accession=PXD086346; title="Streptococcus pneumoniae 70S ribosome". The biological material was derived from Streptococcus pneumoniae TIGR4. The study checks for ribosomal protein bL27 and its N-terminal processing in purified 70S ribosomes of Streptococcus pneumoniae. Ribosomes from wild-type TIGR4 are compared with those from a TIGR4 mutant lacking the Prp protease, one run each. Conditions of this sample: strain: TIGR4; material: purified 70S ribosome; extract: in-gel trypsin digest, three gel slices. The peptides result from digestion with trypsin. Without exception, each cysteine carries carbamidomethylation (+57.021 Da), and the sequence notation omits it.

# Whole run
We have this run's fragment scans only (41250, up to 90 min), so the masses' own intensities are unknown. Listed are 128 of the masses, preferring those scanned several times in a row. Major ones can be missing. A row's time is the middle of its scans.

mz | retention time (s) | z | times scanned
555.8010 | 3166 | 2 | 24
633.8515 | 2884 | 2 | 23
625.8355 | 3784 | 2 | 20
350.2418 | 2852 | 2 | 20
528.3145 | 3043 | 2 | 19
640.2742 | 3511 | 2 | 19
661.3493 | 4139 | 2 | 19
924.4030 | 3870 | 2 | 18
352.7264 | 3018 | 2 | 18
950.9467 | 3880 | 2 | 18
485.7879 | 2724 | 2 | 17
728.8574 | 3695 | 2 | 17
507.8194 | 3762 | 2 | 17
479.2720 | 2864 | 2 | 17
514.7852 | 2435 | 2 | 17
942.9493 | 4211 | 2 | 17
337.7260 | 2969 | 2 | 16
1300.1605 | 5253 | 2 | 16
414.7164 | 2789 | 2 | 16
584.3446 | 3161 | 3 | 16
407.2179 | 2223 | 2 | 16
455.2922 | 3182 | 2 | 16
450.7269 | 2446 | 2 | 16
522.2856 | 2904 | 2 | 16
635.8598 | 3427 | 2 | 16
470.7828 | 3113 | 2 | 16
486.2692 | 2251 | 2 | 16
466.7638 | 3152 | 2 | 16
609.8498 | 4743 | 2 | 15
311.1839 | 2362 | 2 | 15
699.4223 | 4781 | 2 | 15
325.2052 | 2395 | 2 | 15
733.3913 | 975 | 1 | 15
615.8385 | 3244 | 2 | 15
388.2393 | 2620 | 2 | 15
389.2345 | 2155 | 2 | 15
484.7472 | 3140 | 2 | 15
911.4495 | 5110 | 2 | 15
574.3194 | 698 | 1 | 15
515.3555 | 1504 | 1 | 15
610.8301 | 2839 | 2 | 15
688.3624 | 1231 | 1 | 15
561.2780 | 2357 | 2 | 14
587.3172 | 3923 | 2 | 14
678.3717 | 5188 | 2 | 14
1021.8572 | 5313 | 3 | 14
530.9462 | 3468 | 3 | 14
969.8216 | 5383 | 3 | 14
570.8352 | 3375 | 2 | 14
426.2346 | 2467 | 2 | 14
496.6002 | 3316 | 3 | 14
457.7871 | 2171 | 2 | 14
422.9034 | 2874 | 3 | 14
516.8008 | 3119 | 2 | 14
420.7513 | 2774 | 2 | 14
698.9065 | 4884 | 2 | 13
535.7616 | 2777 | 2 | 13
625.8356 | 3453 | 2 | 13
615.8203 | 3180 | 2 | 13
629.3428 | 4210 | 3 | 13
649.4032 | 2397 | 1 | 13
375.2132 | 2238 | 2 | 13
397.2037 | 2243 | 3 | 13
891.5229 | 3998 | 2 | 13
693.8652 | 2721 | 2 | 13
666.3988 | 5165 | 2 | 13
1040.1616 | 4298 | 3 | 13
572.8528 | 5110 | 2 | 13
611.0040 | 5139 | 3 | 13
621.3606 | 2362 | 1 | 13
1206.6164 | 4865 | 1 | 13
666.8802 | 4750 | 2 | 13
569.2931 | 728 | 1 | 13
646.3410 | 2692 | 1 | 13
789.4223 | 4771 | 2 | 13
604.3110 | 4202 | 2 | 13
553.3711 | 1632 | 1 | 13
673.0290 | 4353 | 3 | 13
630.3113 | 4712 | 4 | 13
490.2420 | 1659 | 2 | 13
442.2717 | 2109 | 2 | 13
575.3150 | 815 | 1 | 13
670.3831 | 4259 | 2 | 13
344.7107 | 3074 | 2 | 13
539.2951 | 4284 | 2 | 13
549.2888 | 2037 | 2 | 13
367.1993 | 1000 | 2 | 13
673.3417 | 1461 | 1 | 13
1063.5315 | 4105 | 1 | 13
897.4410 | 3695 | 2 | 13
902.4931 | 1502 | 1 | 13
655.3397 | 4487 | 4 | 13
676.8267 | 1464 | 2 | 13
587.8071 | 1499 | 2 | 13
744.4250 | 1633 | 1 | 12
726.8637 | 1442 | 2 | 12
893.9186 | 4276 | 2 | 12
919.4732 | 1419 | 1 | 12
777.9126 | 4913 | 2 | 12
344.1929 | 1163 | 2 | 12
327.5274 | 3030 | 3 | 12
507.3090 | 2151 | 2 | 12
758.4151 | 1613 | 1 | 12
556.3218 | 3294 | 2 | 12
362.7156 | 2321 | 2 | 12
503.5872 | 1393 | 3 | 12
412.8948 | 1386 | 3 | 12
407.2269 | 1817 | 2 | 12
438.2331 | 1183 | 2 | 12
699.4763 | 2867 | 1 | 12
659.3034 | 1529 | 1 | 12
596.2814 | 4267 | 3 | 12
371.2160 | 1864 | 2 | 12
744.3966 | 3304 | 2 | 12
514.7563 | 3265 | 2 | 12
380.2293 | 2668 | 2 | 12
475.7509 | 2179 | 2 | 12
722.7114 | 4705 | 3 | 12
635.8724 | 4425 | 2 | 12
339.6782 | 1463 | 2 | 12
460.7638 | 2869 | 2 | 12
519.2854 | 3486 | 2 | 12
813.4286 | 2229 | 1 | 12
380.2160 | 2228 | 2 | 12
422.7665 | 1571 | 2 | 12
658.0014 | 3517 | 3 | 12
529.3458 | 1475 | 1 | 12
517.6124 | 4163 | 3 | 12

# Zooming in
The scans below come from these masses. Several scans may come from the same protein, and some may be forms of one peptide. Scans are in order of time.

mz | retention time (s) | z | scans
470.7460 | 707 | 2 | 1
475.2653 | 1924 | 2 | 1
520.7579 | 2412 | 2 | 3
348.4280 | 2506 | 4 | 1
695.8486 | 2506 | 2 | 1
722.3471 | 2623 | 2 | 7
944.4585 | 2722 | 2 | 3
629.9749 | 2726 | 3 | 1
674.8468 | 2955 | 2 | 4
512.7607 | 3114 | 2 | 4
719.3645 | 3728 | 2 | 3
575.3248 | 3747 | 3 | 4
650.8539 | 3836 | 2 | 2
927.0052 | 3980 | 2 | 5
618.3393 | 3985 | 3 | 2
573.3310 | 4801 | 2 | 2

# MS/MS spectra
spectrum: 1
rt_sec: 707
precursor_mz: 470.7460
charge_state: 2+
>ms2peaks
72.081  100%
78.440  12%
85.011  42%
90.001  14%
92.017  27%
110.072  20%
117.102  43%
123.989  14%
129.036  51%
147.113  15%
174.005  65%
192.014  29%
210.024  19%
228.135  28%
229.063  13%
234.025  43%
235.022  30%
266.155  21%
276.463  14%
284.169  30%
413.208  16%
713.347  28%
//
Best hit: VQAQTEHK (strong)
Annotated peaks: 72.081 [imm. V] | 284.169 [y2] | 228.135 [b2] | 713.347 [y6] | 110.072 [imm. H] | 413.208 [y3] | 147.113 [y1]

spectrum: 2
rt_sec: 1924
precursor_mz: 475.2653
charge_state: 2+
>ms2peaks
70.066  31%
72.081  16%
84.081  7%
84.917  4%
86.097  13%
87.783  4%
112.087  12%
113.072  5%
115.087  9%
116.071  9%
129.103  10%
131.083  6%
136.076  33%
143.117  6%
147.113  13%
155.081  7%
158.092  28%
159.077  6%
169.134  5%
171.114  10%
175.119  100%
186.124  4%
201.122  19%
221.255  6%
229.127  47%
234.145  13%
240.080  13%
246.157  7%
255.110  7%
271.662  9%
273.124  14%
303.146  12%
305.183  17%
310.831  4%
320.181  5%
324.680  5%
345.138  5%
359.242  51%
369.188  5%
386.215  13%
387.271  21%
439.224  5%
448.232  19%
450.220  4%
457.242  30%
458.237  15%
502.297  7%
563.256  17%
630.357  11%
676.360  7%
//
Best hit: YRQDLVR (strong)
Annotated peaks: 175.119 [y1] | 136.076 [imm. Y] | 158.092 [y1-NH3] | 387.271 [y3] | 448.232 [b3] | 563.256 [b4] | 72.081 [imm. V] | 273.124 [b4-H2O^2] | 86.097 [imm. L/I] | 303.146 [b2-NH3] | 112.087 [imm. R-NH3] | 630.357 [y5] | 502.297 [y4]

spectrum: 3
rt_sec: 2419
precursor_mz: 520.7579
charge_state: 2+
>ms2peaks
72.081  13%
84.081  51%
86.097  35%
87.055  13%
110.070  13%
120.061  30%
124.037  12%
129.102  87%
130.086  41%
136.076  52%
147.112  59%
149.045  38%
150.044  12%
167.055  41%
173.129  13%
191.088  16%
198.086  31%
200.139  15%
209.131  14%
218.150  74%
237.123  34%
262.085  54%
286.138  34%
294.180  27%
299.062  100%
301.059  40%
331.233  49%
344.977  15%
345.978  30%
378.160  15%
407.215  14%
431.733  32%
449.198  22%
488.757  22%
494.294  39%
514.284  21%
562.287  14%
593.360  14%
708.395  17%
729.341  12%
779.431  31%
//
Best hit: GGM[Oxidation]ADVYLAK (very strong)
Annotated peaks: 129.102 [y1-H2O] | 218.150 [y2] | 147.112 [y1] | 262.085 [b3] | 136.076 [imm. Y] | 84.081 [imm. K-NH3] | 331.233 [y3] | 130.086 [y1-NH3] | 494.294 [y4] | 86.097 [imm. L/I] | 286.138 [internal-ADV] | 779.431 [y7] | 198.086 [b3-CH4SO] | 488.757 [prec-CH4SO^2] | 449.198 [internal-ADVY] | 708.395 [y6] | 200.139 [y2-H2O] | 593.360 [y5] | 87.055 [a2] | 72.081 [imm. V]

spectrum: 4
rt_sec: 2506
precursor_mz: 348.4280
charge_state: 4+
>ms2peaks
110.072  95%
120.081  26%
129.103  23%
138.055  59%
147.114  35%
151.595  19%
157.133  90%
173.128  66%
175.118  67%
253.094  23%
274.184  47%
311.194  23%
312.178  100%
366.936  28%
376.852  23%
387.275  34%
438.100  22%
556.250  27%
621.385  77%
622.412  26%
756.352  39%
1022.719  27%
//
Best hit: AM[Oxidation]ADLDHPHIVR (strong)
Annotated peaks: 110.072 [imm. H] | 621.385 [y5] | 175.118 [y1] | 274.184 [y2] | 387.275 [y3] | 311.194 [y5^2]

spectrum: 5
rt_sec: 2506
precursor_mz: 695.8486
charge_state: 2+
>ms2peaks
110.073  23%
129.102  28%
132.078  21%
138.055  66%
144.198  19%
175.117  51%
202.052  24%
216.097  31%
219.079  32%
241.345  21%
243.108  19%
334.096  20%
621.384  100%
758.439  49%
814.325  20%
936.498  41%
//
Best hit: AM[Oxidation]ADLDHPHIVR (strong)
Annotated peaks: 621.384 [y5] | 175.117 [y1] | 758.439 [y6] | 219.079 [b2] | 110.073 [imm. H]

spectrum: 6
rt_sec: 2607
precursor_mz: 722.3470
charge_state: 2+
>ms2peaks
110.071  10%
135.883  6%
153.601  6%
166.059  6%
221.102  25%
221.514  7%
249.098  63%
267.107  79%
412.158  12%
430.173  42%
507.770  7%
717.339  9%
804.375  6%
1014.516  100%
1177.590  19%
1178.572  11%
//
Best hit: EHYPLSNEEAVR (strong)
Annotated peaks: 1014.516 [y9] | 267.107 [b2] | 249.098 [b2-H2O] | 430.173 [b3] | 1177.590 [y10] | 412.158 [b3-H2O] | 110.071 [imm. H] | 717.339 [y6] | 507.770 [y9^2] | 804.375 [y7]

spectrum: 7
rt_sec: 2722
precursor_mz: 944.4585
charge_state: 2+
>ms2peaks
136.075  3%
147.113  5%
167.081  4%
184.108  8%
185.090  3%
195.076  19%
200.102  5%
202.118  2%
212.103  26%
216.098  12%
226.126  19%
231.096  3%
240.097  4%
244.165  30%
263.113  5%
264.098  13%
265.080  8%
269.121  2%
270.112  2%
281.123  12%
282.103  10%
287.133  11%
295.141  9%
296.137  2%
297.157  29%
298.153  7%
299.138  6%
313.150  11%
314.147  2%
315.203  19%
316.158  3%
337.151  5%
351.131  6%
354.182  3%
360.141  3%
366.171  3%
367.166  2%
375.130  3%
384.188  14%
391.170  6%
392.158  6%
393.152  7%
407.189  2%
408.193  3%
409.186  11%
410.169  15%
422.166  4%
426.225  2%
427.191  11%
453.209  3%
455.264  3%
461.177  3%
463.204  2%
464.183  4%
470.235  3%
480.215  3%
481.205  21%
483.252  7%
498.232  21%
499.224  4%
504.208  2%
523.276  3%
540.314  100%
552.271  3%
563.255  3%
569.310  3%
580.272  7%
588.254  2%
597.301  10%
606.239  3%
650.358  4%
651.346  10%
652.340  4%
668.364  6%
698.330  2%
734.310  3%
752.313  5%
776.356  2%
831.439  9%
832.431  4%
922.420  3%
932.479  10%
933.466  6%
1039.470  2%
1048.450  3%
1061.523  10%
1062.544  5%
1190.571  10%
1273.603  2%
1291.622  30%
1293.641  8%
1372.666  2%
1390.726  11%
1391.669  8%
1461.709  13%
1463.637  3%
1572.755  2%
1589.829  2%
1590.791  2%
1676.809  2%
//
Best hit: NPSQAVTEETYQPQAPK (very strong)
Annotated peaks: 540.314 [y5] | 1291.622 [y11] | 244.165 [y2] | 297.157 [internal-PQA] | 212.103 [b2] | 498.232 [b5] | 481.205 [b5-NH3] | 315.203 [y3] | 195.076 [b2-NH3] | 410.169 [b4-NH3] | 384.188 [internal-PSQA] | 1461.709 [y13] | 281.123 [b3-H2O] | 216.098 [internal-SQ] | 313.150 [internal-PSQ] | 287.133 [internal-SQA] | 427.191 [b4] | 409.186 [b4-H2O] | 1190.571 [y10] | 932.479 [y8] | 651.346 [y6-NH3] | 1061.523 [y9] | 282.103 [b3-NH3] | 597.301 [b6] | 295.141 [internal-PSQ-H2O] | 831.439 [y7] | 184.108 [a2] | 483.252 [internal-PSQAV] | 580.272 [b6-NH3] | 299.138 [b3] | 668.364 [y6] | 147.113 [y1] | 200.102 [internal-QA] | 167.081 [internal-PS-H2O] | 470.235 [a5] | 185.090 [internal-PS] | 360.141 [internal-TEE] | 231.096 [internal-TE] | 480.215 [b5-H2O] | 136.075 [imm. Y] | 1572.755 [y14-NH3] | 1676.809 [y15] | 1039.470 [b10-H2O] | 1372.666 [y12-H2O] | 1273.603 [y11-H2O]

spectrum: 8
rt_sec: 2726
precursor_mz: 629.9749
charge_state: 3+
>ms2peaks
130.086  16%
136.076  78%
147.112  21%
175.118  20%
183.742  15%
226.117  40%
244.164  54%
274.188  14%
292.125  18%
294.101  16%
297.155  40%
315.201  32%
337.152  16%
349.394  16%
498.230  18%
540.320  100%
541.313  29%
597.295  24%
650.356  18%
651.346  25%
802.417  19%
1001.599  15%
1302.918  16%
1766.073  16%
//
The same neutral mass as scan 7, at another charge and at about the same time. Shared peaks include scan 7's b5, b6, y1, y2 and y3.
Best hit: NPSQAVTEETYQPQAPK (strong)
Annotated peaks: 136.076 [imm. Y] | 244.164 [y2] | 226.117 [internal-QP] | 297.155 [internal-PQA] | 315.201 [y3] | 651.346 [y6-NH3] | 597.295 [b6] | 147.112 [y1] | 498.230 [b5] | 130.086 [y1-NH3]

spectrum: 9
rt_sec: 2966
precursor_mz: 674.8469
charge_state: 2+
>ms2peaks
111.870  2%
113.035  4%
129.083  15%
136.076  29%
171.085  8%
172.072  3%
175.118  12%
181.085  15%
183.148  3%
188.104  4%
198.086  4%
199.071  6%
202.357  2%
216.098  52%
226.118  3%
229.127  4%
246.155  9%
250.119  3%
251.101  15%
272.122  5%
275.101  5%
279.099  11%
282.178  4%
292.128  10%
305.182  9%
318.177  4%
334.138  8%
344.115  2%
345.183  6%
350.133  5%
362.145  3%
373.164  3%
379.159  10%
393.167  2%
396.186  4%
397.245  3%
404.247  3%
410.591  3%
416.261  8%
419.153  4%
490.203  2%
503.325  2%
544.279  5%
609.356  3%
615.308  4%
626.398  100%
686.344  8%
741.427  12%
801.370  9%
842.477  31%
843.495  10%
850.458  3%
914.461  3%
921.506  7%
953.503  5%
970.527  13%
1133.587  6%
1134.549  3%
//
Best hit: TNYQTDPIAVAR (very strong)
Annotated peaks: 626.398 [y6] | 216.098 [b2] | 842.477 [y8] | 136.076 [imm. Y] | 970.527 [y9] | 175.118 [y1] | 741.427 [y7] | 292.128 [internal-YQ] | 379.159 [b3] | 246.155 [y2] | 416.261 [y4] | 199.071 [b2-NH3] | 1133.587 [y10] | 953.503 [y9-NH3] | 198.086 [b2-H2O] | 229.127 [y2-NH3] | 188.104 [a2] | 615.308 [y11-H2O^2] | 282.178 [internal-PIA]

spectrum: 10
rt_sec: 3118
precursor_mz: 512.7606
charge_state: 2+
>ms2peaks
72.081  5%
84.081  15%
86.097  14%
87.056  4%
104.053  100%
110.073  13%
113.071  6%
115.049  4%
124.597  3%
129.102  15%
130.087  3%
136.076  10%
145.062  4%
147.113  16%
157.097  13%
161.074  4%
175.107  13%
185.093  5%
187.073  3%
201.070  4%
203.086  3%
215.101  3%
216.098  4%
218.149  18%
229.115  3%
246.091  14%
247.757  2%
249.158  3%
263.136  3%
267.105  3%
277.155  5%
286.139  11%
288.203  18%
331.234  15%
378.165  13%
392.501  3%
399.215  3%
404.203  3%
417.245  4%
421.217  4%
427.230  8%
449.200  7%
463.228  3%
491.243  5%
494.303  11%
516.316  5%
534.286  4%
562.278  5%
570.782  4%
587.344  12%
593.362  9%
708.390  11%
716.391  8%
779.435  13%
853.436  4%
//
Relative to scan 3, the neutral mass is about 15.99 Da lighter. Recurring here: that scan's y1, y2, y3, y4, y5, y6 and y7. Shifted by that mass: that scan's b3 to 246.091.
Best hit: GGMADVYLAK (very strong)
Annotated peaks: 104.053 [imm. M] | 218.149 [y2] | 147.113 [y1] | 129.102 [y1-H2O] | 331.234 [y3] | 84.081 [imm. K-NH3] | 86.097 [imm. L/I] | 246.091 [b3] | 779.435 [y7] | 378.165 [internal-DVY] | 286.139 [internal-ADV] | 494.303 [y4] | 708.390 [y6] | 136.076 [imm. Y] | 593.362 [y5] | 449.200 [internal-ADVY] | 72.081 [imm. V] | 277.155 [internal-YL] | 115.049 [b2] | 87.056 [a2] | 130.087 [y1-NH3] | 203.086 [internal-MA] | 249.158 [internal-YL-CO] | 215.101 [internal-DV] | 187.073 [internal-AD]

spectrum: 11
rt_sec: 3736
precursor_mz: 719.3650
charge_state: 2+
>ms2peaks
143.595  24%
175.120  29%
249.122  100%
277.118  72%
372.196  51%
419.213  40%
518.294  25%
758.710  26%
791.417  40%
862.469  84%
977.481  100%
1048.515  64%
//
Best hit: EFLADASSVELTR (very strong)
Annotated peaks: 977.481 [y9] | 249.122 [a2] | 862.469 [y8] | 277.118 [b2] | 1048.515 [y10] | 372.196 [b3-H2O] | 791.417 [y7] | 175.120 [y1] | 518.294 [y4]

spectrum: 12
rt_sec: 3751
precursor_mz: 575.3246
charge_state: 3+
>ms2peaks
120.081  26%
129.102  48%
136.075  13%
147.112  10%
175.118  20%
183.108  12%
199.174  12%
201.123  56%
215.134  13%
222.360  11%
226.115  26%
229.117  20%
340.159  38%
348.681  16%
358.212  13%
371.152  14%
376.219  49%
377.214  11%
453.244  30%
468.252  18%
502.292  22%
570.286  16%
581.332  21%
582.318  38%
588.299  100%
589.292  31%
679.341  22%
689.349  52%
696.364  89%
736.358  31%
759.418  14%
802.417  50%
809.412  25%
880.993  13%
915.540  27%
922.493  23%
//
Best hit: DLKPQNILLTPDGTAK (very strong)
Annotated peaks: 588.299 [y6] | 696.364 [b6] | 201.123 [a2] | 689.349 [y7] | 802.417 [y8] | 376.219 [y4] | 129.102 [y1-H2O] | 340.159 [internal-PQN] | 582.318 [b5] | 453.244 [internal-PQNI] | 226.115 [internal-PQ] | 679.341 [b6-NH3] | 229.117 [b2] | 468.252 [internal-KPQN] | 570.286 [y6-H2O] | 348.681 [b6^2] | 371.152 [internal-TPDG] | 358.212 [y4-H2O] | 147.112 [y1]

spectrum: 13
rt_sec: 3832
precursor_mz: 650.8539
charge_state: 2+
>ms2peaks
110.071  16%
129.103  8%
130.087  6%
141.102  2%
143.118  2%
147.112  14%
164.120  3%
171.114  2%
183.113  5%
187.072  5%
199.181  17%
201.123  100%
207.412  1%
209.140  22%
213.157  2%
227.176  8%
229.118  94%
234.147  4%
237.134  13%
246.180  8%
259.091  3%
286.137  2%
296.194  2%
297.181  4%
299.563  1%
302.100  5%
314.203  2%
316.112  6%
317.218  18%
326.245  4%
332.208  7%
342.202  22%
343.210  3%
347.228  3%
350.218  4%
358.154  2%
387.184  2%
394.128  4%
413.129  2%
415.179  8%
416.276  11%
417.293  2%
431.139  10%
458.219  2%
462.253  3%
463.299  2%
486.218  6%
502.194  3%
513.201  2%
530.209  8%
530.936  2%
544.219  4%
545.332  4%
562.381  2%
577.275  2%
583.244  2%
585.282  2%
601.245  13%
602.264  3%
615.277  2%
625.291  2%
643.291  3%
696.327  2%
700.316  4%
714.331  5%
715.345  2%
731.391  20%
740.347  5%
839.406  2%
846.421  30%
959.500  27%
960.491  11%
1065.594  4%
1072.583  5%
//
Best hit: DLILDGEEVAVK (very strong)
Annotated peaks: 201.123 [a2] | 229.118 [b2] | 846.421 [y8] | 959.500 [y9] | 342.202 [b3] | 731.391 [y7] | 317.218 [y3] | 199.181 [internal-LI-CO] | 147.112 [y1] | 431.139 [internal-DGEE] | 227.176 [internal-LI] | 415.179 [internal-LDGE] | 129.103 [y1-H2O] | 246.180 [y2] | 316.112 [internal-GEE] | 130.087 [y1-NH3] | 302.100 [internal-DGE] | 187.072 [internal-GE] | 1072.583 [y10] | 545.332 [y5] | 259.091 [internal-EE] | 143.118 [internal-VA-CO] | 171.114 [internal-VA] | 314.203 [a3] | 286.137 [internal-LDG]
Probable co-eluting peptide: HVLIVYDDLSK/2 at m/z 651.36, with 237.134 [b2] | 347.228 [y3] | 350.218 [b3] | 462.253 [y4] | 463.299 [b4] | 740.347 [y6]

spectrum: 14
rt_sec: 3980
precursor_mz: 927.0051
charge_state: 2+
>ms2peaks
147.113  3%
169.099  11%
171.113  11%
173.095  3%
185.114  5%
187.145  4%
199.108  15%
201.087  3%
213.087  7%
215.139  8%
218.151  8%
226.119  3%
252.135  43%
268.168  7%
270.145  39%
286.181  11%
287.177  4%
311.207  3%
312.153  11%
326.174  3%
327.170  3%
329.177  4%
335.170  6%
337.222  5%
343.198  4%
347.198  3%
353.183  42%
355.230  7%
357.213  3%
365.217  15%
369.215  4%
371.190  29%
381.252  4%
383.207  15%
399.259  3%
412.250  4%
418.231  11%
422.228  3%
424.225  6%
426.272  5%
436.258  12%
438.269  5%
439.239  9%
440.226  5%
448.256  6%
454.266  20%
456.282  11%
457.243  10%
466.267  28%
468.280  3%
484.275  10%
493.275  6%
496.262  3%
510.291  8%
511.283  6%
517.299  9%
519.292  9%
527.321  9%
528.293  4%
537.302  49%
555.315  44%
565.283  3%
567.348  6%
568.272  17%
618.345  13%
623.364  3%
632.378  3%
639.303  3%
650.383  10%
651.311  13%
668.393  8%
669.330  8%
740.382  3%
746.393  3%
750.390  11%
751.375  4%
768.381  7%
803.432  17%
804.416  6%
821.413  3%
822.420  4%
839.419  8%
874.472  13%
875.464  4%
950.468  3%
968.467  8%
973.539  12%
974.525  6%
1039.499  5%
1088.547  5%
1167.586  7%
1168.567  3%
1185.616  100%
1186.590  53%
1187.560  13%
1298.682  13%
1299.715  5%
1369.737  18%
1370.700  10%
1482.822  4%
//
Best hit: TPATIAIPDVAGQTVAEAK (very strong)
Annotated peaks: 1185.616 [y12] | 537.302 [b6-H2O] | 555.315 [b6] | 252.135 [b3-H2O] | 353.183 [b4-H2O] | 270.145 [b3] | 371.190 [b4] | 466.267 [b5-H2O] | 454.266 [internal-PATIA] | 1369.737 [y14] | 568.272 [internal-PDVAGQ] | 803.432 [y8] | 199.108 [b2] | 618.345 [y6] | 1298.682 [y13] | 874.472 [y9] | 973.539 [y10] | 456.282 [a5] | 418.231 [y4] | 169.099 [internal-PA] | 171.113 [a2] | 484.275 [b5] | 650.383 [b7-H2O] | 527.321 [a6] | 517.299 [y5] | 215.139 [internal-TI] | 218.151 [y2] | 668.393 [b7] | 213.087 [internal-PD] | 1167.586 [y12-H2O] | 567.348 [internal-PATIAI] | 1088.547 [y11] | 1482.822 [y15] | 343.198 [a4] | 187.145 [internal-TI-CO] | 329.177 [y3-H2O] | 1168.567 [y12-NH3] | 347.198 [y3] | 201.087 [internal-AE] | 326.174 [internal-IPD] | 746.393 [y7] | 147.113 [y1] | 399.259 [internal-TIAI] | 357.213 [internal-ATIA]

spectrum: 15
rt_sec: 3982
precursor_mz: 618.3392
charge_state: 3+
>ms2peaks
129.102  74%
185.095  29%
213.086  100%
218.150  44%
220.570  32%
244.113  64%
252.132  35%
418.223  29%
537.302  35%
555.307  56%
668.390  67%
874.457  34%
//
Same neutral mass as scan 14, in a different charge state and at about the same time. Shared peaks include that scan's b6, b7, y2, y4 and y9.
Best hit: TPATIAIPDVAGQTVAEAK (strong)
Annotated peaks: 213.086 [internal-PD] | 129.102 [y1-H2O] | 668.390 [b7] | 555.307 [b6] | 218.150 [y2] | 537.302 [b6-H2O] | 252.132 [b3-H2O] | 874.457 [y9] | 418.223 [y4]

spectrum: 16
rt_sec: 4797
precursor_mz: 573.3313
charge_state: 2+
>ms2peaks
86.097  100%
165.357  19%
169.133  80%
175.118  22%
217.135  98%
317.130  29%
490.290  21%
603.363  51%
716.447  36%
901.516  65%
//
Best hit: IMGQILLAMR (very strong)
Annotated peaks: 86.097 [imm. L/I] | 217.135 [a2] | 901.516 [y8] | 603.363 [y5] | 716.447 [y6] | 175.118 [y1] | 490.290 [y4]

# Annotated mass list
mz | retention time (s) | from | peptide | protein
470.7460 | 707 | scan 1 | VQAQTEHK | stkP
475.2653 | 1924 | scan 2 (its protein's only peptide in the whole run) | YRQDLVR | thrB (rests on one peptide)
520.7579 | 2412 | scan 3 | GGM[Oxidation]ADVYLAK | stkP
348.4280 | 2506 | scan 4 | AM[Oxidation]ADLDHPHIVR | stkP
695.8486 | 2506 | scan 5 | AM[Oxidation]ADLDHPHIVR | stkP
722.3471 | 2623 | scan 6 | EHYPLSNEEAVR | stkP
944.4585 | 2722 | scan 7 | NPSQAVTEETYQPQAPK | stkP
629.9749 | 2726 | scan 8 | NPSQAVTEETYQPQAPK | stkP
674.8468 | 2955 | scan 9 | TNYQTDPIAVAR | stkP
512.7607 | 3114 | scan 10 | GGMADVYLAK | stkP
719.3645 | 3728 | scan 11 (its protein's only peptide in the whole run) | EFLADASSVELTR | htpX (rests on one peptide)
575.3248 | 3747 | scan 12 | DLKPQNILLTPDGTAK | stkP
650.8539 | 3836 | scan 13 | DLILDGEEVAVK | stkP
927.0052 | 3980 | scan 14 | TPATIAIPDVAGQTVAEAK | stkP
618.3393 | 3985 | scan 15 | TPATIAIPDVAGQTVAEAK | stkP
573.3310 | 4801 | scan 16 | IMGQILLAMR | stkP

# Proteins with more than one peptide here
- Scans 1, 3, 4, 5, 6, 7, 8, 9, 10, 12, 13, 14, 15 and 16: 10 peptides of Serine/threonine-protein kinase StkP (stkP, Q97PA9). These scans cover residues 21-42, 46-57, 64-75, 104-125, 136-151, 310-317, 321-337 and 366-384 of its 659 residues.